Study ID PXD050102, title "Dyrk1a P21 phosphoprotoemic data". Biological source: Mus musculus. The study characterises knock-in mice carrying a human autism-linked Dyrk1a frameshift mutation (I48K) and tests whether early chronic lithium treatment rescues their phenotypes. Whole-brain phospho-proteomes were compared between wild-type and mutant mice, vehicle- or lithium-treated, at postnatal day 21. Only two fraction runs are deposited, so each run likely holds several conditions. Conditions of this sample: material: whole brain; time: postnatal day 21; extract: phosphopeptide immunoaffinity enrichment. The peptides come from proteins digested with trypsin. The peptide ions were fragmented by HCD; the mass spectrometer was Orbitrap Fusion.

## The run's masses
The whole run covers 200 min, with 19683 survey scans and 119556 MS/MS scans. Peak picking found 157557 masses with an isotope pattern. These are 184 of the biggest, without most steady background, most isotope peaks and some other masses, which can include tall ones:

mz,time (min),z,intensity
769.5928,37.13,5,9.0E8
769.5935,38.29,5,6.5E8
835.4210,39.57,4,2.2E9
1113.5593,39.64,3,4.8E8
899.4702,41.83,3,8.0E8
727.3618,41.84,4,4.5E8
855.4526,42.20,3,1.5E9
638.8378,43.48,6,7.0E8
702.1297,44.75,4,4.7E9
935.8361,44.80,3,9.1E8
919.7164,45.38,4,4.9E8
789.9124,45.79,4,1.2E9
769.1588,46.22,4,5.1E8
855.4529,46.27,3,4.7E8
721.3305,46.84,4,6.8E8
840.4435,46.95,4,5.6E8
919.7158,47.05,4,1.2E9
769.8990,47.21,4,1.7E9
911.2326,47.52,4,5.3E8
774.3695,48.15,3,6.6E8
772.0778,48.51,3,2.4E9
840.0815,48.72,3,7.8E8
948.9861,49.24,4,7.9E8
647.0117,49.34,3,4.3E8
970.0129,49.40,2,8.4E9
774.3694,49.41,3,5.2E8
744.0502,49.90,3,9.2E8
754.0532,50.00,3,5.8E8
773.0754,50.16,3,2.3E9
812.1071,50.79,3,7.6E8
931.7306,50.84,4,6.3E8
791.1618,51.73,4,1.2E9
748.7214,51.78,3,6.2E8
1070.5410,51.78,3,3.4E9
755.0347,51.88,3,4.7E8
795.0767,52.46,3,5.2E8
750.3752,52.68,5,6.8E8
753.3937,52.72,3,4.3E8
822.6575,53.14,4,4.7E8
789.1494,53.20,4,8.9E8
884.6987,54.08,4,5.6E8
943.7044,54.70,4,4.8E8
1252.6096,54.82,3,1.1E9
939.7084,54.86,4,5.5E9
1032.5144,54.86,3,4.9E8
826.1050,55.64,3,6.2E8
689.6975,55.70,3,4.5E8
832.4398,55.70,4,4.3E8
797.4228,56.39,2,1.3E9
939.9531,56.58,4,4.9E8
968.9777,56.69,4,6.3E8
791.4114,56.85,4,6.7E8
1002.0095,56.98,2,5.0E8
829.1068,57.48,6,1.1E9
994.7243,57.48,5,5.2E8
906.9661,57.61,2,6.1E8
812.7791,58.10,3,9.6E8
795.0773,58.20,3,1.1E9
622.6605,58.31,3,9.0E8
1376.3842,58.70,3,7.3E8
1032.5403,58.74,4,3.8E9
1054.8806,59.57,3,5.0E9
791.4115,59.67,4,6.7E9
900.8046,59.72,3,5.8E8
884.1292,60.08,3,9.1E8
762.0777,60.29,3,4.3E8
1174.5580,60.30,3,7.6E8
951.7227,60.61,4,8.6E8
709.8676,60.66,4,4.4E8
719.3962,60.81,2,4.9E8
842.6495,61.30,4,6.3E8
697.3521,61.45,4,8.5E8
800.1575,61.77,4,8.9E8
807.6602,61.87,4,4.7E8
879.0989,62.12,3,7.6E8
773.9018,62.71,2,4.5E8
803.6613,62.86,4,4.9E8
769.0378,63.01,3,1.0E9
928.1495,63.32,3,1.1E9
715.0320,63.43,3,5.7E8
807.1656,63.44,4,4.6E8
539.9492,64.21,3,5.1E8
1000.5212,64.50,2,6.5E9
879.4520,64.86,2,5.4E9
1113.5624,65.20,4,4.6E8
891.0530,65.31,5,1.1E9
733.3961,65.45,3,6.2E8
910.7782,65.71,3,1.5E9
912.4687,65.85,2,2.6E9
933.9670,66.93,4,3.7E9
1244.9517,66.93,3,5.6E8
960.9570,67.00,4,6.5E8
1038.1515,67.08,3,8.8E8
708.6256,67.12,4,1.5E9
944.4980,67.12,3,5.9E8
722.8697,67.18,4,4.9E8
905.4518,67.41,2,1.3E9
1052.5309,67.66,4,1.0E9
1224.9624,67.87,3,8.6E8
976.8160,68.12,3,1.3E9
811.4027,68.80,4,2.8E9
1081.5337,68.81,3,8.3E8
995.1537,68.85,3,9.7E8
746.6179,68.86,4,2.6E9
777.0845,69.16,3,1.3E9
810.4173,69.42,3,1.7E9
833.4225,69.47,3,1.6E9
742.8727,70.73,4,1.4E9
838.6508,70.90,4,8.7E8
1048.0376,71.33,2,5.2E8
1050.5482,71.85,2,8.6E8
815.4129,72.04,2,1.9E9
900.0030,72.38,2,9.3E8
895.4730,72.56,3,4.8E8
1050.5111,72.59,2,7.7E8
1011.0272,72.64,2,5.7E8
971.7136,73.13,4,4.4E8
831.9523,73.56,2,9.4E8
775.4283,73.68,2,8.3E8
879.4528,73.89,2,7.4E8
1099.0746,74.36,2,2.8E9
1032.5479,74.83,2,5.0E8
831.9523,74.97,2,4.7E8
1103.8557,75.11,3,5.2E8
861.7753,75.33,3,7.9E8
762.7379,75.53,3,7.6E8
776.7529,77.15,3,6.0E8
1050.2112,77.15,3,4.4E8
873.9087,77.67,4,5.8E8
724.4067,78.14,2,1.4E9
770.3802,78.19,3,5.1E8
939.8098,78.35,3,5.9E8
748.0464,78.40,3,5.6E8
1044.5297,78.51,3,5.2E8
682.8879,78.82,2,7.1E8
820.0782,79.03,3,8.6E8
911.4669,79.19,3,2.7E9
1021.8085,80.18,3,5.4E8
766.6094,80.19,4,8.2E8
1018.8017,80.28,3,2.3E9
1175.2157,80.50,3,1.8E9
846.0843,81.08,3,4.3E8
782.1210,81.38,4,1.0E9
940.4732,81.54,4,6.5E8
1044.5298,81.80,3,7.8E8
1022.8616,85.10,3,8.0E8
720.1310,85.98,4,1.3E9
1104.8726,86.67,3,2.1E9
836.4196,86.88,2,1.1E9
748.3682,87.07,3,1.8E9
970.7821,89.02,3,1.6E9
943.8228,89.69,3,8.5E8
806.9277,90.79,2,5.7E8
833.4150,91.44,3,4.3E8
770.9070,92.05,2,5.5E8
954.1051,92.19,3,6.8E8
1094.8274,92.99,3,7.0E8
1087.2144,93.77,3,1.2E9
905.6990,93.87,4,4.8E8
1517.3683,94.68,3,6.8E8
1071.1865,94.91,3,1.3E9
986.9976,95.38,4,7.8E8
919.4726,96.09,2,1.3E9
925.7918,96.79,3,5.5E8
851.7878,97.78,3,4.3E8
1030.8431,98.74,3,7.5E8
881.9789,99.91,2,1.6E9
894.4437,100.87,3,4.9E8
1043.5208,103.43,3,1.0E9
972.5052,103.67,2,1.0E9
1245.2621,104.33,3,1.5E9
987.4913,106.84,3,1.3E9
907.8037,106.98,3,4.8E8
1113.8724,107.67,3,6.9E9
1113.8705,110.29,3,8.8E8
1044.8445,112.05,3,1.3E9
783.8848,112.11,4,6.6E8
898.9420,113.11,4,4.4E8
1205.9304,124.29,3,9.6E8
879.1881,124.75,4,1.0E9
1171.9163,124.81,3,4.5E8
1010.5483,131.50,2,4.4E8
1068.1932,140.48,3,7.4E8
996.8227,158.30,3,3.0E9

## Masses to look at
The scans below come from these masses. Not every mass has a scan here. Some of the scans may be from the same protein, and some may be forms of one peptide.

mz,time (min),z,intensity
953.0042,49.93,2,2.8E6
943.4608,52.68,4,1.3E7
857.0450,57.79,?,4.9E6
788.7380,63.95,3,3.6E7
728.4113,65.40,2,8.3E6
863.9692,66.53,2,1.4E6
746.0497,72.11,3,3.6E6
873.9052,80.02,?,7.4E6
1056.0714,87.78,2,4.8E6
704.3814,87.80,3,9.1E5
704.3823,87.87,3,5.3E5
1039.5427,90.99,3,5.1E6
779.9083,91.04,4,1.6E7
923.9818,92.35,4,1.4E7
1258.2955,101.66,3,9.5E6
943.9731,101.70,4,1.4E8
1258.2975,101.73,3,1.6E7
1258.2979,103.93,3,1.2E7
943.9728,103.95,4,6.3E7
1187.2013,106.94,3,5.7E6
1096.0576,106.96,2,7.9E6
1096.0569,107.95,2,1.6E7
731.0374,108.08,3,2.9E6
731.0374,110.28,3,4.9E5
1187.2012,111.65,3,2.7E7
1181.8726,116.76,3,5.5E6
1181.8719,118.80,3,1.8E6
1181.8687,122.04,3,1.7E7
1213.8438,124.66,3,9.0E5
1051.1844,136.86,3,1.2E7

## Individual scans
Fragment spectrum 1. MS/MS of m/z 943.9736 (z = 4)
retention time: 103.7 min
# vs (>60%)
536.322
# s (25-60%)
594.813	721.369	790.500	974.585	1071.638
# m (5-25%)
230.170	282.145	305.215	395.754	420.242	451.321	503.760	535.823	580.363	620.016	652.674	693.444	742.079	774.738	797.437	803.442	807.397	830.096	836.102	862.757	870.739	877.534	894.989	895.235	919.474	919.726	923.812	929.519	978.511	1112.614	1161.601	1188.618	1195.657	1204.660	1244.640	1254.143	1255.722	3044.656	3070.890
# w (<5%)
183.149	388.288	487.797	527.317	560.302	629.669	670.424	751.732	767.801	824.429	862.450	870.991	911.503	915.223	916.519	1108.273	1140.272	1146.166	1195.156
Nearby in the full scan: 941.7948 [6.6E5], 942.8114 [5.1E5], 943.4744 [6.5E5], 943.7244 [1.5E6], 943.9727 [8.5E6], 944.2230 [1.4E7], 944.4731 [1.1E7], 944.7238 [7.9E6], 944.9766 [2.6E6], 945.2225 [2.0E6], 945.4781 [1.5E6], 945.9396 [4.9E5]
Interpretation: [+304.2071]-DVSDERLS[+79.9663]PAK[+304.2071]S[+79.9663]PSLS[+79.9663]PSPPSPIEK[+304.2071]
Posterior probability: 80%
Not ruled out: [+304.2071]-DVSDERLS[+79.9663]PAK[+304.2071]S[+79.9663]PS[+79.9663]LSPSPPSPIEK[+304.2071] - 15%
From: Microtubule-associated protein 1B (Map1b, P14873)
Peak identities (top candidate): 282.145: int. PSP; 305.215: whole tag; 395.754: y(4)^2; 420.242: b(1); 451.321: y(1); 487.797: y(6)^2; 503.760: b(6)^2; 527.317: y(7)-H2O^2; 536.322: y(7)^2; 560.302: b(7)^2; 580.363: y(2); 594.813: b(8)-H3PO4^2; 629.669: b(11)^3; 693.444: y(3); 721.369: b(4); 790.500: y(4); 877.534: y(5); 919.474: p-H3PO4^4; 919.726: p-H3PO4^4 13C; 974.585: y(6); 978.511: b(12)-H3PO4^2; 1071.638: y(7); 1188.618: b(8)-H3PO4; 1195.156: y(17)-H3PO4^2; 1195.657: y(17)-H3PO4^2 13C; 1255.722: y(9)

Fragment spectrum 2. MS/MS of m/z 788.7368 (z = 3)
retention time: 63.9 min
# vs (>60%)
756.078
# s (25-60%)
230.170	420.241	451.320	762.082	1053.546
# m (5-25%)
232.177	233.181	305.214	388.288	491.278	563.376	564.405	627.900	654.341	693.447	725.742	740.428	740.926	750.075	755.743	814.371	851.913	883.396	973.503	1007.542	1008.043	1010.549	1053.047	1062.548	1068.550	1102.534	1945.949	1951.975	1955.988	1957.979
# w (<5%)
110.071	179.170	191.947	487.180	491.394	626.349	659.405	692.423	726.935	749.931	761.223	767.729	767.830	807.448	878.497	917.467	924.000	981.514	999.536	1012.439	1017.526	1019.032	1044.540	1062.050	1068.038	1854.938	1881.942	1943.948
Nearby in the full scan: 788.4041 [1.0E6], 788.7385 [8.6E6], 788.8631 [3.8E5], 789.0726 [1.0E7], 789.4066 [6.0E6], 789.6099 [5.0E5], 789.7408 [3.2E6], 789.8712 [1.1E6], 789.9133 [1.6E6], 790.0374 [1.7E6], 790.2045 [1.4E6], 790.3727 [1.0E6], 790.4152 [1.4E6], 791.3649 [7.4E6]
Interpretation: [+304.2071]-DAYC[+57.0215]S[+79.9663]EEK[+304.2071]ELK[+304.2071]
Posterior probability: 99%
From: Microtubule-associated protein 1B (Map1b, P14873)
Peak identities: 305.214: whole tag; 420.241: b(1); 451.320: y(1); 491.278: b(2); 563.376: y(4)^2; 564.405: y(2); 626.349: a(3); 627.900: y(5)^2; 654.341: b(3); 692.423: y(6)^2; 693.447: y(3); 726.935: y(7)-H3PO4^2; 756.078: p-H3PO4^3; 814.371: b(4); 851.913: b(9)-H3PO4^2; 883.396: b(5)-H3PO4; 924.000: y(10)-H3PO4^2; 1012.439: b(6)-H3PO4

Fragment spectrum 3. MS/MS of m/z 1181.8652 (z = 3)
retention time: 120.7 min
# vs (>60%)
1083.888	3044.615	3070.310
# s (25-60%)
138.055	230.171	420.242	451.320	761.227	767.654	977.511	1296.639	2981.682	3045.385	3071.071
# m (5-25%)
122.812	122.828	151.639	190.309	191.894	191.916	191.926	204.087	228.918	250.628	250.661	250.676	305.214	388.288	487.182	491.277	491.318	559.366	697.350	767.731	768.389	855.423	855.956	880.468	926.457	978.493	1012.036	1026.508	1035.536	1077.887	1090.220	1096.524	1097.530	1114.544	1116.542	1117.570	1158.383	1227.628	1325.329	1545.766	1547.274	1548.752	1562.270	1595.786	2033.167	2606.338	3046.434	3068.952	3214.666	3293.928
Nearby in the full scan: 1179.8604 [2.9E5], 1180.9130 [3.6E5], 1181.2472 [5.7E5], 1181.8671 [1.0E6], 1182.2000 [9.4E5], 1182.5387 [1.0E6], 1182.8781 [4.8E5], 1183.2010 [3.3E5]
Interpretation: [+304.2071]-DYNASASTIS[+79.9663]PPS[+79.9663]S[+79.9663]MEEDK[+304.2071]FSK[+304.2071]
Posterior probability: 65%
Not ruled out: [+304.2071]-DYNASASTIS[+79.9663]PPSS[+79.9663]MEEDK[+304.2071]FS[+79.9663]K[+304.2071] - 10%; [+304.2071]-DYNASASTIS[+79.9663]PPS[+79.9663]SMEEDK[+304.2071]FS[+79.9663]K[+304.2071] - 10%
From: Microtubule-associated protein 1B (Map1b, P14873)
Peak identities (top candidate): 305.214: whole tag; 420.242: b(1); 451.320: y(1); 559.366: y(4)^2; 697.350: b(3); 768.389: b(4); 855.423: b(5); 926.457: b(6); 1026.508: y(12)-H3PO4^2; 1096.524: b(8)-H2O; 1097.530: b(8)-H2O 13C; 1114.544: b(8); 1227.628: b(9); 1296.639: b(10)-H3PO4

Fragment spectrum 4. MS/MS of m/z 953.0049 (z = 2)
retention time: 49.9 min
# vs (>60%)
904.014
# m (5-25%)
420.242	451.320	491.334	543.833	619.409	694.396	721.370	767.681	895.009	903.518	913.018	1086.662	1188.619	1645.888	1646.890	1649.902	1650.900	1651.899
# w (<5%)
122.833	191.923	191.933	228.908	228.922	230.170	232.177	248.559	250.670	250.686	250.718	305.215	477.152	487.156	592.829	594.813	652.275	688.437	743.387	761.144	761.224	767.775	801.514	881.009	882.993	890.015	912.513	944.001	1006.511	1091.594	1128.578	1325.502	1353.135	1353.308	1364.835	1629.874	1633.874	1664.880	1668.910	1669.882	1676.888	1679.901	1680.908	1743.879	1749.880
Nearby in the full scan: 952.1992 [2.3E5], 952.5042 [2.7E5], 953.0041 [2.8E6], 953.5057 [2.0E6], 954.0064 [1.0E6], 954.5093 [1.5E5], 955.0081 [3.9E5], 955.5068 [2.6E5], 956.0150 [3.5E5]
Interpretation: [+304.2071]-DVSDERLS[+79.9663]PAK[+304.2071]
Posterior probability: 99%
From: Microtubule-associated protein 1B (Map1b, P14873)
Peak identities: 305.215: whole tag; 420.242: b(1); 451.320: y(1); 543.833: y(7)-H3PO4^2; 592.829: y(7)^2; 594.813: b(8)-H3PO4^2; 619.409: y(3); 688.437: y(4)-H3PO4; 694.396: y(10)-H3PO4^2; 721.370: b(4); 743.387: y(10)^2; 801.514: y(5)-H3PO4; 904.014: p-H3PO4^2; 944.001: p-H2O^2; 1006.511: b(6); 1086.662: y(7)-H3PO4; 1188.619: b(8)-H3PO4

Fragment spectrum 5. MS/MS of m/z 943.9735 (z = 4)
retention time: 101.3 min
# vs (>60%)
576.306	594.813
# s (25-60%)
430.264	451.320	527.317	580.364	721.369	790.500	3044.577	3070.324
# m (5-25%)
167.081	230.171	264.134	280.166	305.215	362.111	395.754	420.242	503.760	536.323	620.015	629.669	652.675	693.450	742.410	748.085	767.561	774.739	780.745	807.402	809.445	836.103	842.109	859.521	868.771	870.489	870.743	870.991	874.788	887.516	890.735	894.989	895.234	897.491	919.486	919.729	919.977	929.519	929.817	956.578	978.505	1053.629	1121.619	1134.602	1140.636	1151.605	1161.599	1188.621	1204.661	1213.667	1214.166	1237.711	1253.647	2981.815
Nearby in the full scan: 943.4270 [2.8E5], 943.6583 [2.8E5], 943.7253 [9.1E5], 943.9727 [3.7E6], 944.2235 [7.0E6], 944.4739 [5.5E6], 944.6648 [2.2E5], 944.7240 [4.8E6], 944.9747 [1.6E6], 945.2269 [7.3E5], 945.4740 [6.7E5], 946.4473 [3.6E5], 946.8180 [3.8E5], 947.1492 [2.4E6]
Relative to scan 4, the neutral mass is about 1867.87 Da heavier. The peaks in common include that scan's b(1), b(4) and y(1).
Interpretation: [+304.2071]-DVSDERLS[+79.9663]PAK[+304.2071]S[+79.9663]PSLSPSPPS[+79.9663]PIEK[+304.2071]
Posterior probability: 85%
Not ruled out: [+304.2071]-DVSDERLS[+79.9663]PAK[+304.2071]SPSLS[+79.9663]PSPPS[+79.9663]PIEK[+304.2071] - 10%
From: Microtubule-associated protein 1B (Map1b, P14873)
Peak identities (top candidate): 305.215: whole tag; 362.111: int. PPS[+79.9663]; 395.754: y(4)^2; 420.242: b(1); 430.264: y(5)-H3PO4^2; 451.320: y(1); 503.760: b(6)^2; 527.317: y(7)-H3PO4^2; 576.306: y(7)^2; 580.364: y(2); 594.813: b(8)-H3PO4^2; 629.669: b(11)^3; 693.450: y(3); 721.369: b(4); 790.500: y(4); 859.521: y(5)-H3PO4; 919.486: p-H3PO4^4; 919.729: p-H3PO4^4 13C; 919.977: p-H3PO4^4 13C2; 956.578: y(6)-H3PO4; 978.505: b(12)-H3PO4^2; 1053.629: y(7)-H3PO4; 1151.605: y(7); 1188.621: b(8)-H3PO4; 1237.711: y(9)-H3PO4

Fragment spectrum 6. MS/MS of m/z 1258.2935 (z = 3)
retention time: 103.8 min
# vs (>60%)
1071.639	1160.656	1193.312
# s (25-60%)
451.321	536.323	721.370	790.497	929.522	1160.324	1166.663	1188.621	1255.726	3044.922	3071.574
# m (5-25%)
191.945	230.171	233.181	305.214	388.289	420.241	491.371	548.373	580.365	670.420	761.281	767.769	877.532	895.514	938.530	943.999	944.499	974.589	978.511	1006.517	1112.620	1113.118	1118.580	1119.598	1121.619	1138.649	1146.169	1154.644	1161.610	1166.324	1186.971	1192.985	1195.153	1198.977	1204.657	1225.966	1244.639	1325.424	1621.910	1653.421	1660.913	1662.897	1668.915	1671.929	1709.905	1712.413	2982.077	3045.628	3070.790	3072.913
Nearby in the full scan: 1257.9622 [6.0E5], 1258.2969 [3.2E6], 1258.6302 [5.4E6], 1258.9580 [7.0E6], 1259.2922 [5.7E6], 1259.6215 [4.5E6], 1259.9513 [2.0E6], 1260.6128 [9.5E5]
Same neutral mass as scan 5, in a different charge state, but 3 min later. A modification may sit on another residue here, which would move the fragments between the two sites. Shared peaks include scan 5's b(1), b(4), y(1), y(2) and y(4).
Interpretation: [+304.2071]-DVSDERLS[+79.9663]PAK[+304.2071]S[+79.9663]PSLS[+79.9663]PSPPSPIEK[+304.2071]
Posterior probability: 80%
Not ruled out: [+304.2071]-DVSDERLS[+79.9663]PAK[+304.2071]S[+79.9663]PS[+79.9663]LSPSPPSPIEK[+304.2071] - 15%
From: Microtubule-associated protein 1B (Map1b, P14873)
Peak identities (top candidate): 305.214: whole tag; 420.241: b(1); 451.321: y(1); 536.323: y(7)^2; 580.365: y(2); 721.370: b(4); 790.497: y(4); 877.532: y(5); 943.999: b(11)^2; 944.499: b(11)^2 13C; 974.589: y(6); 978.511: b(12)-H3PO4^2; 1006.517: b(6); 1071.639: y(7); 1119.598: b(7); 1188.621: b(8)-H3PO4; 1195.153: y(17)-H3PO4^2; 1255.726: y(9); 1621.910: y(13)-H3PO4

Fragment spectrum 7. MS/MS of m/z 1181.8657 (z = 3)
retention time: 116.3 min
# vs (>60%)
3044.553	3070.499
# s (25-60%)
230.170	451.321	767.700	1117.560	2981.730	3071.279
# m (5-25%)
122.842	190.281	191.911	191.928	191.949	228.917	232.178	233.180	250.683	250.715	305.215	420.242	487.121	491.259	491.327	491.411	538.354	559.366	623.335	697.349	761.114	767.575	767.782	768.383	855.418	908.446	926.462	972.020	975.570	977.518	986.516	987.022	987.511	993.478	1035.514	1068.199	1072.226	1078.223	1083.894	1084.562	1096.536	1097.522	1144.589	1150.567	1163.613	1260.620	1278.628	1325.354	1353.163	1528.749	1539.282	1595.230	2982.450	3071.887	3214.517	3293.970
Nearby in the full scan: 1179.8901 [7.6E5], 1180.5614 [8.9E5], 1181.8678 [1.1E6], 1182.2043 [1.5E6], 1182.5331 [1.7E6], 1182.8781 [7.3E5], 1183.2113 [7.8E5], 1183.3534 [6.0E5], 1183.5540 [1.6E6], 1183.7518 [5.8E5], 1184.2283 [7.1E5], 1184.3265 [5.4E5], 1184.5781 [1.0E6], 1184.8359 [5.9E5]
Interpretation: [+304.2071]-DYNASAST[+79.9663]IS[+79.9663]PPS[+79.9663]SMEEDK[+304.2071]FSK[+304.2071]
Posterior probability: 25%
Not ruled out: [+304.2071]-DYNASAS[+79.9663]TIS[+79.9663]PPS[+79.9663]SMEEDK[+304.2071]FSK[+304.2071] - 20%; [+304.2071]-DYNASAST[+79.9663]IS[+79.9663]PPSS[+79.9663]MEEDK[+304.2071]FSK[+304.2071] - 20%; [+304.2071]-DYNASAS[+79.9663]TIS[+79.9663]PPSS[+79.9663]MEEDK[+304.2071]FSK[+304.2071] - 20%
From: Microtubule-associated protein 1B (Map1b, P14873)
Peak identities (top candidate): 305.215: whole tag; 420.242: b(1); 451.321: y(1); 538.354: y(2); 559.366: y(4)^2; 697.349: b(3); 768.383: b(4); 855.418: b(5); 908.446: b(6)-H2O; 926.462: b(6); 986.516: y(12)-H3PO4^2; 987.022: y(12)-H3PO4^2 13C; 1035.514: y(12)^2

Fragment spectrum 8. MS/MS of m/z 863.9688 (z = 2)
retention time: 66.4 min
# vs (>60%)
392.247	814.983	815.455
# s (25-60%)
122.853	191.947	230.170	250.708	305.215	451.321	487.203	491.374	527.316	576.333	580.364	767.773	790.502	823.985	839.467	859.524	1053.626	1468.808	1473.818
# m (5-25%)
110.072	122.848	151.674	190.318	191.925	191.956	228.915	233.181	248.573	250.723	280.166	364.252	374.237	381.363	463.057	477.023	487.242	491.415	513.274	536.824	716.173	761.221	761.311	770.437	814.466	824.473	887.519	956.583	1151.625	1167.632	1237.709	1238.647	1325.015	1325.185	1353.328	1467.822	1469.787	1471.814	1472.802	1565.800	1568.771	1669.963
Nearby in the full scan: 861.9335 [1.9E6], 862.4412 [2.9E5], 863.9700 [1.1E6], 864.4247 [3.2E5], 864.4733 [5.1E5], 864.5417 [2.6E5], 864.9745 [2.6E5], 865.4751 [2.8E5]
Relative to scan 5, the neutral mass is about 2045.94 Da lighter. Shared peaks include scan 5's y(1), y(2) and y(4).
Interpretation: [+304.2071]-SPSPPS[+79.9663]PIEK[+304.2071]
Posterior probability: 99%
From: Microtubule-associated protein 1B (Map1b, P14873)
Peak identities: 305.215: whole tag; 364.252: a(1); 392.247: b(1); 451.321: y(1); 527.316: y(7)-H3PO4^2; 576.333: b(3); 580.364: y(2); 770.437: b(5); 790.502: y(4); 814.983: p-H3PO4^2; 839.467: b(6)-H3PO4; 859.524: y(5)-H3PO4; 956.583: y(6)-H3PO4; 1053.626: y(7)-H3PO4; 1237.709: y(9)-H3PO4; 1238.647: y(8)

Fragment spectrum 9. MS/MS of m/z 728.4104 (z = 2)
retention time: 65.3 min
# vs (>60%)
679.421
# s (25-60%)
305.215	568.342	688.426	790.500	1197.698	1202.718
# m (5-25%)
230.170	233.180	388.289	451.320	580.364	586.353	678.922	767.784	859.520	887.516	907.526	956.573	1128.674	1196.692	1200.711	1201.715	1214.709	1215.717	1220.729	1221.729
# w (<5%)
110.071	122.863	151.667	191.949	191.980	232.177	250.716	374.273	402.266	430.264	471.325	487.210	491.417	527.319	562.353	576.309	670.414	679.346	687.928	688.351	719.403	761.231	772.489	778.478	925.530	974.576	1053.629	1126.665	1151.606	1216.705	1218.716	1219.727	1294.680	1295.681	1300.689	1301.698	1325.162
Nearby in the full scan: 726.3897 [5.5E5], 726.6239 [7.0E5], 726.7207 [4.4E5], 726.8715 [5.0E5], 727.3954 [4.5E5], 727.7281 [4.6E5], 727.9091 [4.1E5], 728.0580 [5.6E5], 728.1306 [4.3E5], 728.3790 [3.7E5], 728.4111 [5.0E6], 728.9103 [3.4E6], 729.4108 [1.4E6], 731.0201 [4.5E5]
Against scan 8, this peptide measures about 271.12 Da lighter. Recurring here: that scan's y(1), y(2) and y(4).
Interpretation: [+304.2071]-PPS[+79.9663]PIEK[+304.2071]
Posterior probability: 99%
From: Microtubule-associated protein 1B (Map1b, P14873)
Peak identities: 305.215: whole tag; 374.273: a(1); 402.266: b(1); 430.264: y(5)-H3PO4^2; 451.320: y(1); 471.325: a(2); 562.353: y(2)-H2O; 568.342: b(3)-H3PO4; 580.364: y(2); 679.421: p-H3PO4^2; 719.403: p-H2O^2; 772.489: y(4)-H2O; 778.478: b(5)-H3PO4; 790.500: y(4); 859.520: y(5)-H3PO4; 907.526: b(6)-H3PO4; 956.573: y(6)-H3PO4

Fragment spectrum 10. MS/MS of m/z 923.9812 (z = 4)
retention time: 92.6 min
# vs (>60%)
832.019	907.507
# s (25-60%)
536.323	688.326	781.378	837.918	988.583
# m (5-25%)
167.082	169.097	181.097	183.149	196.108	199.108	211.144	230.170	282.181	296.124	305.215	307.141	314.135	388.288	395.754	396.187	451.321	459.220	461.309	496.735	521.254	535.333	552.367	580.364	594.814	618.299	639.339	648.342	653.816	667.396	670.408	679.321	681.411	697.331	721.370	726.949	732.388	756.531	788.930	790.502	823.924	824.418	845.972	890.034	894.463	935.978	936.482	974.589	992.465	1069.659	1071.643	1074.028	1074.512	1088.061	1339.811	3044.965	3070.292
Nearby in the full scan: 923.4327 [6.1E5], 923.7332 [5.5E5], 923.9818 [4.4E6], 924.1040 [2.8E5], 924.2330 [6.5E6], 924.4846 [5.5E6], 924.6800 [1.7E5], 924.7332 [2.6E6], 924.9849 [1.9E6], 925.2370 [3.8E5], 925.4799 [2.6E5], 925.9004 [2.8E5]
Interpretation: [+304.2071]-DVSDERLS[+79.9663]PAK[+304.2071]S[+79.9663]PSLSPSPPSPIEK[+304.2071]
Posterior probability: 35%
Not ruled out: [+304.2071]-DVSDERLS[+79.9663]PAK[+304.2071]SPSLS[+79.9663]PSPPSPIEK[+304.2071] - 25%; [+304.2071]-DVSDERLS[+79.9663]PAK[+304.2071]SPSLSPS[+79.9663]PPSPIEK[+304.2071] - 20%; [+304.2071]-DVSDERLS[+79.9663]PAK[+304.2071]SPS[+79.9663]LSPSPPSPIEK[+304.2071] - 5%
From: Microtubule-associated protein 1B (Map1b, P14873)
Peak identities (top candidate): 305.215: whole tag; 395.754: y(4)^2; 451.321: y(1); 536.323: y(7)^2; 580.364: y(2); 594.814: b(8)-H3PO4^2; 721.370: b(4); 790.502: y(4); 974.589: y(6); 1071.643: y(7)

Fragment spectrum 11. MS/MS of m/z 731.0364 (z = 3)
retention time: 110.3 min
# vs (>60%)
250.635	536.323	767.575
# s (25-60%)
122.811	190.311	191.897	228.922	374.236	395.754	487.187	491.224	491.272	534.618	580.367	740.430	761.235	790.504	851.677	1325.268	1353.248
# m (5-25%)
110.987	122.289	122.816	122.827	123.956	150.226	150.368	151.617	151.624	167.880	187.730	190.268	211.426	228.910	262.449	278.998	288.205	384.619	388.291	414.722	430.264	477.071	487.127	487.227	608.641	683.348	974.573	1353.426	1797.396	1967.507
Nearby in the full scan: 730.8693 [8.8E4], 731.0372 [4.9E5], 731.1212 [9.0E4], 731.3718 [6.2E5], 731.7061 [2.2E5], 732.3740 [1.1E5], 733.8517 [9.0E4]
Against scan 5, the neutral mass is about 1581.78 Da lighter. Shared peaks include that scan's y(2), y(4) and y(4)^2.
Interpretation: [+304.2071]-S[+79.9663]PSLS[+79.9663]PSPPSPIEK[+304.2071]
Posterior probability: 60%
Not ruled out: [+304.2071]-SPSLS[+79.9663]PS[+79.9663]PPSPIEK[+304.2071] - 10%; [+304.2071]-S[+79.9663]PS[+79.9663]LSPSPPSPIEK[+304.2071] - 5%; [+304.2071]-SPS[+79.9663]LS[+79.9663]PSPPSPIEK[+304.2071] - 5%
From: Microtubule-associated protein 1B (Map1b, P14873)
Peak identities (top candidate): 395.754: y(4)^2; 430.264: y(5)-H2O^2; 536.323: y(7)^2; 580.367: y(2); 790.504: y(4); 974.573: y(6)

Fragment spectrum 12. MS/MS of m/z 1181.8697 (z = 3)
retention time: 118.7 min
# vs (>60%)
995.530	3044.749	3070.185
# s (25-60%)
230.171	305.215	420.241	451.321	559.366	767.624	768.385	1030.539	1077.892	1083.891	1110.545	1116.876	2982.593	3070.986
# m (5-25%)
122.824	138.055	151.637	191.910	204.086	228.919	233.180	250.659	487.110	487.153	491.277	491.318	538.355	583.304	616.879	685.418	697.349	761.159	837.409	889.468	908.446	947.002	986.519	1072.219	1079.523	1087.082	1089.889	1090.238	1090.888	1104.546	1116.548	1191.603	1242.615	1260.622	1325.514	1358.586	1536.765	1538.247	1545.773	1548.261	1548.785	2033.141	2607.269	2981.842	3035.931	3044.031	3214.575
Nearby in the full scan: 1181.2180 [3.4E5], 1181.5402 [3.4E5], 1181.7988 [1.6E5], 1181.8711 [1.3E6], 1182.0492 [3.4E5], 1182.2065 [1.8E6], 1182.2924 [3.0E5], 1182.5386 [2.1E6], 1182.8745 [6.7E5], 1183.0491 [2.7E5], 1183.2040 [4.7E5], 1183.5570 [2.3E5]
Interpretation: [+304.2071]-DYNAS[+79.9663]AS[+79.9663]TIS[+79.9663]PPSSMEEDK[+304.2071]FSK[+304.2071]
Posterior probability: 40%
Not ruled out: [+304.2071]-DYNAS[+79.9663]AST[+79.9663]IS[+79.9663]PPSSMEEDK[+304.2071]FSK[+304.2071] - 30%; [+304.2071]-DYNASAS[+79.9663]T[+79.9663]IS[+79.9663]PPSSMEEDK[+304.2071]FSK[+304.2071] - 10%; [+304.2071]-DYNAS[+79.9663]AS[+79.9663]T[+79.9663]ISPPSSMEEDK[+304.2071]FSK[+304.2071] - 5%
From: Microtubule-associated protein 1B (Map1b, P14873)
Peak identities (top candidate): 305.215: whole tag; 420.241: b(1); 451.321: y(1); 538.355: y(2); 559.366: y(4)^2; 583.304: b(2); 616.879: y(5)^2; 685.418: y(3); 697.349: b(3); 768.385: b(4); 837.409: b(5)-H3PO4; 889.468: y(10)-H2O^2; 908.446: b(6)-H3PO4; 947.002: y(11)^2; 986.519: y(12)-H2O^2; 995.530: y(12)^2

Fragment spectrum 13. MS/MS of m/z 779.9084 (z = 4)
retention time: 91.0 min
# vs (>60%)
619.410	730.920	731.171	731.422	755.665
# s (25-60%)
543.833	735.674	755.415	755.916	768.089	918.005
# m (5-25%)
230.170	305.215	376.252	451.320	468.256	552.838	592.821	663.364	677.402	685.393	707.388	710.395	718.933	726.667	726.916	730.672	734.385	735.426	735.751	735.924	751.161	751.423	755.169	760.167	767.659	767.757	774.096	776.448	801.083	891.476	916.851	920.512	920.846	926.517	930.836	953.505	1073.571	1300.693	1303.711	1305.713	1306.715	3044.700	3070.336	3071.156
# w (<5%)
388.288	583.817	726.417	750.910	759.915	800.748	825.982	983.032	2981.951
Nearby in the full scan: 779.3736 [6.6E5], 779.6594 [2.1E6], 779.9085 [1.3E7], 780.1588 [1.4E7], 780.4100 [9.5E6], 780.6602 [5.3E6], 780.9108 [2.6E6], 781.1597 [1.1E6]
Compared with scan 4, this peptide measures about 1211.61 Da heavier. Recurring here: that scan's y(1), y(3) and y(7)^2.
Interpretation: [+304.2071]-ASAELDIK[+304.2071]DVS[+79.9663]DERLS[+79.9663]PAK[+304.2071]
Posterior probability: 99%
From: Microtubule-associated protein 1B (Map1b, P14873)
Peak identities: 305.215: whole tag; 376.252: b(1); 451.320: y(1); 543.833: y(7)-H3PO4^2; 583.817: y(7)-H2O^2; 592.821: y(7)^2; 619.410: y(3); 663.364: b(4); 718.933: b(8)^2; 734.385: y(10)-H3PO4^2; 755.415: p-H3PO4^4; 755.665: p-H3PO4^4 13C; 755.916: p-H3PO4^4 13C2; 776.448: b(5); 825.982: b(10)^2; 891.476: b(6); 918.005: b(12)-H3PO4^2

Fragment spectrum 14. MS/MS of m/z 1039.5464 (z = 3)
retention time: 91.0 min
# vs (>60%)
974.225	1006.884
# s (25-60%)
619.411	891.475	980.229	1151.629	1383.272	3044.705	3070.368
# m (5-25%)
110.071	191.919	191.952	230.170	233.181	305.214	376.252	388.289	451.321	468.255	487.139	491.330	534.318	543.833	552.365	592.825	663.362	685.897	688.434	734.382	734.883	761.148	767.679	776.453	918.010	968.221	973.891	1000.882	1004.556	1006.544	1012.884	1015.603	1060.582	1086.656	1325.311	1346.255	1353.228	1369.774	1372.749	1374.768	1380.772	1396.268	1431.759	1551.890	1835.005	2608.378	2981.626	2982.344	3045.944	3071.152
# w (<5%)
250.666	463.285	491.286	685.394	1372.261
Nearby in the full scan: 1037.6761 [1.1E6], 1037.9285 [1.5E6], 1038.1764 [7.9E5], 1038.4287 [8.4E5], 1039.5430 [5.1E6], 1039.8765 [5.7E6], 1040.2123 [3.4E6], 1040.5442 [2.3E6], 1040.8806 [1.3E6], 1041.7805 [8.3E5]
The same neutral mass as scan 13, in a different charge state and at about the same time. Recurring here: that scan's b(1), b(4), b(5), b(6), y(1), y(3) and y(7)^2.
Interpretation: [+304.2071]-ASAELDIK[+304.2071]DVS[+79.9663]DERLS[+79.9663]PAK[+304.2071]
Posterior probability: 99%
From: Microtubule-associated protein 1B (Map1b, P14873)
Peak identities: 305.214: whole tag; 376.252: b(1); 451.321: y(1); 463.285: b(2); 534.318: b(3); 543.833: y(7)-H3PO4^2; 592.825: y(7)^2; 619.411: y(3); 663.362: b(4); 688.434: y(4)-H3PO4; 734.382: y(10)-H3PO4^2; 734.883: y(10)-H3PO4^2 13C; 776.453: b(5); 891.475: b(6); 918.010: b(12)-H3PO4^2; 1004.556: b(7); 1006.884: p-H3PO4^3; 1060.582: b(14)-H3PO4^2; 1086.656: y(7)-H3PO4; 1551.890: b(9); 1835.005: b(12)-H3PO4

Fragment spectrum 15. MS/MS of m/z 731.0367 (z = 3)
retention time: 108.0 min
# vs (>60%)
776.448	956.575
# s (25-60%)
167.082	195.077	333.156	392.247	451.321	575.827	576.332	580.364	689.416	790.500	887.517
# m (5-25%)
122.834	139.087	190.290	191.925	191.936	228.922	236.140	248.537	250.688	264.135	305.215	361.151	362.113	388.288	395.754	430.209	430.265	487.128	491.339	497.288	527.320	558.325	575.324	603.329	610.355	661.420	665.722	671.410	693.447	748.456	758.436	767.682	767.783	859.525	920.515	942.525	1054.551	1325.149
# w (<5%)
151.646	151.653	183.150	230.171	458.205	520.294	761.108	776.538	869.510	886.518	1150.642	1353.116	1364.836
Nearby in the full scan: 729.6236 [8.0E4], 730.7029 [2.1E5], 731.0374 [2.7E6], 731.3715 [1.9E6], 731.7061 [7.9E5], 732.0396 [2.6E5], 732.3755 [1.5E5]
Relative to scan 8, this peptide measures about 464.17 Da heavier. Shared peaks include scan 8's b(1), b(3), y(1), y(2) and y(4).
Interpretation: [+304.2071]-SPSLSPS[+79.9663]PPS[+79.9663]PIEK[+304.2071]
Posterior probability: 98%
From: Microtubule-associated protein 1B (Map1b, P14873)
Peak identities: 305.215: whole tag; 362.113: int. PS[+79.9663]P; 392.247: b(1); 395.754: y(4)^2; 430.265: y(5)-H3PO4^2; 451.321: y(1); 527.320: y(7)-H3PO4^2; 558.325: b(3)-H2O; 576.332: b(3); 580.364: y(2); 661.420: a(4); 671.410: b(4)-H2O; 689.416: b(4); 693.447: y(3); 748.456: a(5); 758.436: b(5)-H2O; 776.448: b(5); 790.500: y(4); 859.525: y(5)-H3PO4; 942.525: b(7)-H3PO4; 956.575: y(6)-H3PO4; 1054.551: y(6)

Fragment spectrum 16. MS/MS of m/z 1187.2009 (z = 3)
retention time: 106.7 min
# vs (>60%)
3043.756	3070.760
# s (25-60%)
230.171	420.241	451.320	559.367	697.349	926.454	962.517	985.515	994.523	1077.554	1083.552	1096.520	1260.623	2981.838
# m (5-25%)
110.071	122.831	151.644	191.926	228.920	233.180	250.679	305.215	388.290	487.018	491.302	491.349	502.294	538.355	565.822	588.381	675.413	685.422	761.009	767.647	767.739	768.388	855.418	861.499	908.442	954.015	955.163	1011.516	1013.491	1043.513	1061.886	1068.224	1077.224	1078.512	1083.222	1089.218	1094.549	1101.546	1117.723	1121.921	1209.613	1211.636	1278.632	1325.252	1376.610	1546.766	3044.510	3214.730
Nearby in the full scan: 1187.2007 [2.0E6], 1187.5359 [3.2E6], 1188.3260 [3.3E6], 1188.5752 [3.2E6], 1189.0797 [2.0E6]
Interpretation: [+304.2071]-DYNASAST[+79.9663]IS[+79.9663]PPS[+79.9663]SM[+15.9949]EEDK[+304.2071]FSK[+304.2071]
Posterior probability: 50%
Not ruled out: [+304.2071]-DYNASAST[+79.9663]IS[+79.9663]PPSS[+79.9663]M[+15.9949]EEDK[+304.2071]FSK[+304.2071] - 45%
From: Microtubule-associated protein 1B (Map1b, P14873)
Peak identities (top candidate): 305.215: whole tag; 420.241: b(1); 451.320: y(1); 538.355: y(2); 559.367: y(4)^2; 685.422: y(3); 697.349: b(3); 768.388: b(4); 855.418: b(5); 908.442: b(6)-H2O; 926.454: b(6); 994.523: y(12)-H3PO4^2; 1011.516: y(12)-CH4SO^2; 1013.491: b(7); 1043.513: y(12)^2; 1096.520: b(8)-H3PO4; 1117.723: y(4); 1209.613: b(9)-H3PO4; 1376.610: b(10)-H3PO4

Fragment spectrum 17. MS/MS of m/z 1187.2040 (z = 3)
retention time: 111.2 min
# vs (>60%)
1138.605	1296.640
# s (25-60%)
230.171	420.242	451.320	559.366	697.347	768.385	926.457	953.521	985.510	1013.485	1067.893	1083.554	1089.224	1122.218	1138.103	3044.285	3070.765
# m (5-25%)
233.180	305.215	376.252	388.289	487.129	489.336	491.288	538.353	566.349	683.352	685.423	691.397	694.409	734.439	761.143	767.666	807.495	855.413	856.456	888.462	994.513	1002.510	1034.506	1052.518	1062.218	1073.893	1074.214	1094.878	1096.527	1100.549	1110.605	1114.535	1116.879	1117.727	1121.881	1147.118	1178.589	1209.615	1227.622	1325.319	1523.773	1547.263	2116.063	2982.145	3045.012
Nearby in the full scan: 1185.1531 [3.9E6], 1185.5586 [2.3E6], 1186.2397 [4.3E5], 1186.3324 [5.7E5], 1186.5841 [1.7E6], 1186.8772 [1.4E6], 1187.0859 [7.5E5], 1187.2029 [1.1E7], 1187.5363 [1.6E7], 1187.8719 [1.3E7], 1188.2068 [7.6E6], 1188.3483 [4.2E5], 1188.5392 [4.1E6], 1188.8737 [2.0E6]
Interpretation: [+304.2071]-DYNASASTIS[+79.9663]PPS[+79.9663]S[+79.9663]M[+15.9949]EEDK[+304.2071]FSK[+304.2071]
Posterior probability: 98%
From: Microtubule-associated protein 1B (Map1b, P14873)
Peak identities: 305.215: whole tag; 420.242: b(1); 451.320: y(1); 538.353: y(2); 559.366: y(4)^2; 685.423: y(3); 697.347: b(3); 768.385: b(4); 855.413: b(5); 926.457: b(6); 1013.485: b(7); 1034.506: y(12)-H3PO4^2; 1096.527: b(8)-H2O; 1114.535: b(8); 1117.727: y(4); 1209.615: b(9)-H2O; 1227.622: b(9); 1296.640: b(10)-H3PO4

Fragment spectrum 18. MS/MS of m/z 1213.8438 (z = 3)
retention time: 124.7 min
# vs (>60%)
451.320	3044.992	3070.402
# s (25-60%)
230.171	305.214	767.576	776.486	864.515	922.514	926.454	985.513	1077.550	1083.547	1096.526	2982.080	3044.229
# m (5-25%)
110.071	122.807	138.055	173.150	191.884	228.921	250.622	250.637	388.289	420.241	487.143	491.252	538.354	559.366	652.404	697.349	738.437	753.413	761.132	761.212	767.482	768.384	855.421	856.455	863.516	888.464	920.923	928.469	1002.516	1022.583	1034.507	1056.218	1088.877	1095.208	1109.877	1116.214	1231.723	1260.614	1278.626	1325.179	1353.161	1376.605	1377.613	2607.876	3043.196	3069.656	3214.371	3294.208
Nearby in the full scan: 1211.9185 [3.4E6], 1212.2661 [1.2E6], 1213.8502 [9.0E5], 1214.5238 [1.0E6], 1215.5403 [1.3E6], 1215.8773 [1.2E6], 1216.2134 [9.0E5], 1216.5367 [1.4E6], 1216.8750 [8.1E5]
Relative to scan 17, this peptide measures about 79.92 Da heavier. Recurring here: that scan's b(1), b(3), b(4), b(5), b(6), y(1), y(2) and y(4)^2.
Interpretation: [+304.2071]-DYNASAS[+79.9663]TIS[+79.9663]PPS[+79.9663]S[+79.9663]M[+15.9949]EEDK[+304.2071]FSK[+304.2071]
Posterior probability: 55%
Not ruled out: [+304.2071]-DYNASAST[+79.9663]IS[+79.9663]PPS[+79.9663]S[+79.9663]M[+15.9949]EEDK[+304.2071]FSK[+304.2071] - 30%
From: Microtubule-associated protein 1B (Map1b, P14873)
Peak identities (top candidate): 305.214: whole tag; 420.241: b(1); 451.320: y(1); 538.354: y(2); 559.366: y(4)^2; 697.349: b(3); 768.384: b(4); 855.421: b(5); 926.454: b(6); 1034.507: y(12)-H3PO4^2; 1096.526: b(8)-H3PO4; 1376.605: b(10)-H3PO4; 1377.613: b(10)-H3PO4 13C

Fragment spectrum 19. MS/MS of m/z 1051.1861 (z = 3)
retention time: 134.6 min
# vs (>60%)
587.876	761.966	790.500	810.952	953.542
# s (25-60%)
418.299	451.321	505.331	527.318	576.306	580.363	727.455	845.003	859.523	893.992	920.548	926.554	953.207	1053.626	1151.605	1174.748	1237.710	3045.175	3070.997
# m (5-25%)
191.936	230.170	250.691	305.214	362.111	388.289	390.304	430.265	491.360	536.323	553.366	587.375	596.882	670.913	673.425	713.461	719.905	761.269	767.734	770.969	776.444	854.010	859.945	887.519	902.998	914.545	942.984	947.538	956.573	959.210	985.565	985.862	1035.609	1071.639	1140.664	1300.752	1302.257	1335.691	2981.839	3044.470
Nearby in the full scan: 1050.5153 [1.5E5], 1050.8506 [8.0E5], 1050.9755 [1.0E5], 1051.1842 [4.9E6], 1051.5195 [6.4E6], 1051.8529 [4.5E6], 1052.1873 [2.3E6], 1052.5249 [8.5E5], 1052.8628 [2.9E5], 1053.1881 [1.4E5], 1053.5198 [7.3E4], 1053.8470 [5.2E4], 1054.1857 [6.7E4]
Against scan 5, the neutral mass is about 621.33 Da lighter. The peaks in common include scan 5's y(1), y(2), y(4), y(7) and y(7)^2.
Interpretation: [+304.2071]-LSPAK[+304.2071]S[+79.9663]PS[+79.9663]LS[+79.9663]PSPPS[+79.9663]PIEK[+304.2071]
Posterior probability: 99%
From: Microtubule-associated protein 1B (Map1b, P14873)
Peak identities: 305.214: whole tag; 362.111: int. PPS[+79.9663]; 390.304: a(1); 418.299: b(1); 430.265: y(5)-H3PO4^2; 451.321: y(1); 505.331: b(2); 527.318: y(7)-H3PO4^2; 553.366: b(5)^2; 576.306: y(7)^2; 580.363: y(2); 587.876: b(6)-H3PO4^2; 673.425: b(4); 719.905: b(8)-H3PO4^2; 776.444: b(9)-H3PO4^2; 790.500: y(4); 859.523: y(5)-H3PO4; 859.945: b(10)-H3PO4^2; 956.573: y(6)-H3PO4; 1053.626: y(7)-H3PO4; 1140.664: y(8)-H3PO4; 1151.605: y(7); 1174.748: b(6)-H3PO4; 1237.710: y(9)-H3PO4; 1335.691: y(9)

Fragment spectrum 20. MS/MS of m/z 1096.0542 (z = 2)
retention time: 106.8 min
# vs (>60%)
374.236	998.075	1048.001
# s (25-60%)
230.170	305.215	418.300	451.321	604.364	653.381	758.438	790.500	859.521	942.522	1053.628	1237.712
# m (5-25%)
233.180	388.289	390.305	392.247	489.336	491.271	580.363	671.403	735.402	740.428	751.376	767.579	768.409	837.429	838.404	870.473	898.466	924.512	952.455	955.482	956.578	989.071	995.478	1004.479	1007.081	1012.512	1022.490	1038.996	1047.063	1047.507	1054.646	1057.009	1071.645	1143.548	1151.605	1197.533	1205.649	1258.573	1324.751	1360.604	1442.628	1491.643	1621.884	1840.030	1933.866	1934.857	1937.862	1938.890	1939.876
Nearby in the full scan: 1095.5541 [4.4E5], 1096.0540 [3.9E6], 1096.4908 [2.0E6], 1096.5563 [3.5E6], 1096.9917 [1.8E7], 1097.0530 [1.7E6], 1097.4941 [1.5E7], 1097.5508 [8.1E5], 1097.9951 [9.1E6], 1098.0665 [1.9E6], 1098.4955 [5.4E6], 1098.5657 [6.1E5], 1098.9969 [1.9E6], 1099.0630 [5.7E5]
The same neutral mass as scan 15, at another charge. A modification may sit on another residue here, which would move the fragments between the two sites. Shared peaks include that scan's y(1), y(2) and y(4).
Interpretation: [+304.2071]-S[+79.9663]PSLSPSPPS[+79.9663]PIEK[+304.2071]
Posterior probability: 85%
Not ruled out: [+304.2071]-SPS[+79.9663]LSPSPPS[+79.9663]PIEK[+304.2071] - 15%
From: Microtubule-associated protein 1B (Map1b, P14873)
Peak identities (top candidate): 305.215: whole tag; 451.321: y(1); 580.363: y(2); 671.403: b(4)-H3PO4; 751.376: b(4)-H2O; 758.438: b(5)-H3PO4; 768.409: y(11)^2; 790.500: y(4); 838.404: b(5)-H2O; 859.521: y(5)-H3PO4; 942.522: b(7)-H3PO4; 956.578: y(6)-H3PO4; 1022.490: b(7)-H2O; 1047.063: p-H3PO4^2; 1053.628: y(7)-H3PO4; 1151.605: y(7); 1237.712: y(9)-H3PO4; 1324.751: y(10)-H3PO4

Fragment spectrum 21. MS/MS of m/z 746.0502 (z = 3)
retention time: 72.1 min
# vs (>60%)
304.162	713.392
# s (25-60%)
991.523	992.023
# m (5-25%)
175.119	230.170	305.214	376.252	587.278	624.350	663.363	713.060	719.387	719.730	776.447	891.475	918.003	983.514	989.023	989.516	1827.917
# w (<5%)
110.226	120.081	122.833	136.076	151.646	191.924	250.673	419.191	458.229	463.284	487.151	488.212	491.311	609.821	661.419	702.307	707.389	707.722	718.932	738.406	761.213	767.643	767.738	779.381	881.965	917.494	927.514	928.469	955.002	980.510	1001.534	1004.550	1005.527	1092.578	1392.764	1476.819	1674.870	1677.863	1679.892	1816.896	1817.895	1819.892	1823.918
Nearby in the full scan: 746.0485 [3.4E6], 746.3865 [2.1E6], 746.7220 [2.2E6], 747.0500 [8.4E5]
Relative to scan 13, this peptide measures about 880.48 Da lighter. Shared peaks include scan 13's b(1), b(4), b(5), b(6) and b(8)^2.
Interpretation: [+304.2071]-ASAELDIK[+304.2071]DVS[+79.9663]DER
Posterior probability: 99%
From: Microtubule-associated protein 1B (Map1b, P14873)
Peak identities: 175.119: y(1); 304.162: y(2); 305.214: whole tag; 376.252: b(1); 419.191: y(3); 463.284: b(2); 488.212: y(4)-H3PO4; 587.278: y(5)-H3PO4; 624.350: y(8)-H3PO4^2; 661.419: int. DIK[+304.2071]; 663.363: b(4); 702.307: y(6)-H3PO4; 713.392: p-H3PO4^3; 718.932: b(8)^2; 738.406: y(10)-H3PO4^2; 776.447: b(5); 881.965: y(13)-H3PO4^2; 891.475: b(6); 918.003: b(12)-H3PO4^2; 1004.550: b(7)

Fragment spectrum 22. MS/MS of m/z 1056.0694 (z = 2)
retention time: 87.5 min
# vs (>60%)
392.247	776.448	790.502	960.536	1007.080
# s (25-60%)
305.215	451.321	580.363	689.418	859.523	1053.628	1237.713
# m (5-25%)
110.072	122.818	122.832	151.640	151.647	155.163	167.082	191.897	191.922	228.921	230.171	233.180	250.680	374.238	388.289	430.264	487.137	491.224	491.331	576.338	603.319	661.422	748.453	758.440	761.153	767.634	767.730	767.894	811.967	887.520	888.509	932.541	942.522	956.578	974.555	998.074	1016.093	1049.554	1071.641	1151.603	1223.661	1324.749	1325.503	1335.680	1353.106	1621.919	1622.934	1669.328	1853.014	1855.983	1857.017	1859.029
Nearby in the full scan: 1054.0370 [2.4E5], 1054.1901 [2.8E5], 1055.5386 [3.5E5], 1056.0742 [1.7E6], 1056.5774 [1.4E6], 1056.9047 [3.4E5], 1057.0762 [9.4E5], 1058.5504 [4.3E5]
Against scan 15, this peptide measures about 79.96 Da lighter. Recurring here: that scan's b(1), b(3), b(4), b(5), y(1), y(2) and y(4).
Interpretation: [+304.2071]-SPSLSPSPPS[+79.9663]PIEK[+304.2071]
Posterior probability: 99%
From: Microtubule-associated protein 1B (Map1b, P14873)
Peak identities: 305.215: whole tag; 392.247: b(1); 451.321: y(1); 576.338: b(3); 580.363: y(2); 661.422: a(4); 689.418: b(4); 748.453: a(5); 758.440: b(5)-H2O; 776.448: b(5); 790.502: y(4); 859.523: y(5)-H3PO4; 932.541: a(7); 942.522: b(7)-H2O; 956.578: y(6)-H3PO4; 960.536: b(7); 1007.080: p-H3PO4^2; 1053.628: y(7)-H3PO4; 1151.603: y(7); 1223.661: b(10)-H3PO4; 1237.713: y(9)-H3PO4; 1324.749: y(10)-H3PO4; 1335.680: y(9); 1621.919: y(13)-H3PO4; 1622.934: y(13)-H3PO4 13C

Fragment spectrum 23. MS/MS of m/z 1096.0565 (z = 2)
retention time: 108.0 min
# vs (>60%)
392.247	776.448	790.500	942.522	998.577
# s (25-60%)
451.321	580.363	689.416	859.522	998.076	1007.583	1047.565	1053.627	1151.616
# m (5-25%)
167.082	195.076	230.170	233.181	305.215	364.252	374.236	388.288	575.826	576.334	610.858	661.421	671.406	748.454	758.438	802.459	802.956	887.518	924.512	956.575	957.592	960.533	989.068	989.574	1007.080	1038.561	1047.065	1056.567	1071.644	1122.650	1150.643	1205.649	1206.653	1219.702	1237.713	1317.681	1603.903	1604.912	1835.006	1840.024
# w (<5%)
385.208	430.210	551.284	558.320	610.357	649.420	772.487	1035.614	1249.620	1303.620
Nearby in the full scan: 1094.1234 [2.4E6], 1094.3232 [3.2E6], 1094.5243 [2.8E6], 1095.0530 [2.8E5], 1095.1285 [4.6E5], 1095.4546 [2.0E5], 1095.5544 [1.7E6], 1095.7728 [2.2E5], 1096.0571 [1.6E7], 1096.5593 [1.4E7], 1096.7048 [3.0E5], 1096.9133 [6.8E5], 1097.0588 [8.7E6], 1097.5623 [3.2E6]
The same precursor as scan 20. A modification may sit on another residue here, which would move the fragments between the two sites. The peaks in common include scan 20's y(1), y(2) and y(4).
Interpretation: [+304.2071]-SPSLSPS[+79.9663]PPS[+79.9663]PIEK[+304.2071]
Posterior probability: 98%
From: Microtubule-associated protein 1B (Map1b, P14873)
Peak identities: 305.215: whole tag; 364.252: a(1); 385.208: int. PSLS; 392.247: b(1); 451.321: y(1); 558.320: b(3)-H2O; 576.334: b(3); 580.363: y(2); 661.421: a(4); 671.406: b(4)-H2O; 689.416: b(4); 748.454: a(5); 758.438: b(5)-H2O; 772.487: y(4)-H2O; 776.448: b(5); 790.500: y(4); 859.522: y(5)-H3PO4; 942.522: b(7)-H3PO4; 956.575: y(6)-H3PO4; 1047.065: p-H3PO4^2; 1047.565: p-H3PO4^2 13C; 1053.627: y(7)-H3PO4; 1303.620: b(10)-H3PO4; 1317.681: y(9)-H3PO4

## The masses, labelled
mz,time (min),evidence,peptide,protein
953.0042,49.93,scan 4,[+304.2071]-DVSDERLS[+79.9663]PAK[+304.2071],Map1b
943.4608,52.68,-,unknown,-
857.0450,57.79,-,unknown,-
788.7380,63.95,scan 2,[+304.2071]-DAYC[+57.0215]S[+79.9663]EEK[+304.2071]ELK[+304.2071],Map1b
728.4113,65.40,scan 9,[+304.2071]-PPS[+79.9663]PIEK[+304.2071],Map1b
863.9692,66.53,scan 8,[+304.2071]-SPSPPS[+79.9663]PIEK[+304.2071],Map1b
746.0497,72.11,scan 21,[+304.2071]-ASAELDIK[+304.2071]DVS[+79.9663]DER,Map1b
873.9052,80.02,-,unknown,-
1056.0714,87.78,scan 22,[+304.2071]-SPSLSPSPPS[+79.9663]PIEK[+304.2071],Map1b
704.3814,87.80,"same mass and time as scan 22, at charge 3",[+304.2071]-SPSLSPSPPS[+79.9663]PIEK[+304.2071],Map1b
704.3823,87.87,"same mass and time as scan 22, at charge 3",[+304.2071]-SPSLSPSPPS[+79.9663]PIEK[+304.2071],Map1b
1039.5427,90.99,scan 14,[+304.2071]-ASAELDIK[+304.2071]DVS[+79.9663]DERLS[+79.9663]PAK[+304.2071],Map1b
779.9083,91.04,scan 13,[+304.2071]-ASAELDIK[+304.2071]DVS[+79.9663]DERLS[+79.9663]PAK[+304.2071],Map1b
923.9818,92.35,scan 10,[+304.2071]-DVSDERLS[+79.9663]PAK[+304.2071]S[+79.9663]PSLSPSPPSPIEK[+304.2071] (site uncertain),Map1b
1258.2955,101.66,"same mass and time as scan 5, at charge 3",[+304.2071]-DVSDERLS[+79.9663]PAK[+304.2071]S[+79.9663]PSLSPSPPS[+79.9663]PIEK[+304.2071] (site uncertain),Map1b
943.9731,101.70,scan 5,[+304.2071]-DVSDERLS[+79.9663]PAK[+304.2071]S[+79.9663]PSLSPSPPS[+79.9663]PIEK[+304.2071] (site uncertain),Map1b
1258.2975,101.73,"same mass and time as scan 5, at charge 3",[+304.2071]-DVSDERLS[+79.9663]PAK[+304.2071]S[+79.9663]PSLSPSPPS[+79.9663]PIEK[+304.2071] (site uncertain),Map1b
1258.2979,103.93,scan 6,[+304.2071]-DVSDERLS[+79.9663]PAK[+304.2071]S[+79.9663]PSLS[+79.9663]PSPPSPIEK[+304.2071] (site uncertain),Map1b
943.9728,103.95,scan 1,[+304.2071]-DVSDERLS[+79.9663]PAK[+304.2071]S[+79.9663]PSLS[+79.9663]PSPPSPIEK[+304.2071] (site uncertain),Map1b
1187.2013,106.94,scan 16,[+304.2071]-DYNASAST[+79.9663]IS[+79.9663]PPS[+79.9663]SM[+15.9949]EEDK[+304.2071]FSK[+304.2071] (site uncertain),Map1b
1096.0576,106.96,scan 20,[+304.2071]-S[+79.9663]PSLSPSPPS[+79.9663]PIEK[+304.2071] (site uncertain),Map1b
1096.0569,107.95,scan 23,[+304.2071]-SPSLSPS[+79.9663]PPS[+79.9663]PIEK[+304.2071],Map1b
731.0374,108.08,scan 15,[+304.2071]-SPSLSPS[+79.9663]PPS[+79.9663]PIEK[+304.2071],Map1b
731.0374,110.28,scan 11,[+304.2071]-S[+79.9663]PSLS[+79.9663]PSPPSPIEK[+304.2071] (site uncertain),Map1b
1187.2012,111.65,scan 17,[+304.2071]-DYNASASTIS[+79.9663]PPS[+79.9663]S[+79.9663]M[+15.9949]EEDK[+304.2071]FSK[+304.2071],Map1b
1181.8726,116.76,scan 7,[+304.2071]-DYNASAST[+79.9663]IS[+79.9663]PPS[+79.9663]SMEEDK[+304.2071]FSK[+304.2071] (site uncertain),Map1b
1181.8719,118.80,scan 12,[+304.2071]-DYNAS[+79.9663]AS[+79.9663]TIS[+79.9663]PPSSMEEDK[+304.2071]FSK[+304.2071] (site uncertain),Map1b
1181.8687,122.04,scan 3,[+304.2071]-DYNASASTIS[+79.9663]PPS[+79.9663]S[+79.9663]MEEDK[+304.2071]FSK[+304.2071] (site uncertain),Map1b
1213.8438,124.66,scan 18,[+304.2071]-DYNASAS[+79.9663]TIS[+79.9663]PPS[+79.9663]S[+79.9663]M[+15.9949]EEDK[+304.2071]FSK[+304.2071] (site uncertain),Map1b
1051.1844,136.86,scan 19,[+304.2071]-LSPAK[+304.2071]S[+79.9663]PS[+79.9663]LS[+79.9663]PSPPS[+79.9663]PIEK[+304.2071],Map1b

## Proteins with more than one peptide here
- Scans 1, 2, 3, 4, 5, 6, 7, 8, 9, 10, 11, 12, 13, 14, 15, 16, 17, 18, 19, 20, 21, 22 and 23: 10 peptides of Microtubule-associated protein 1B (Map1b, P14873). These scans cover residues 1195-1216 and 1221-1264 of its 2464 residues.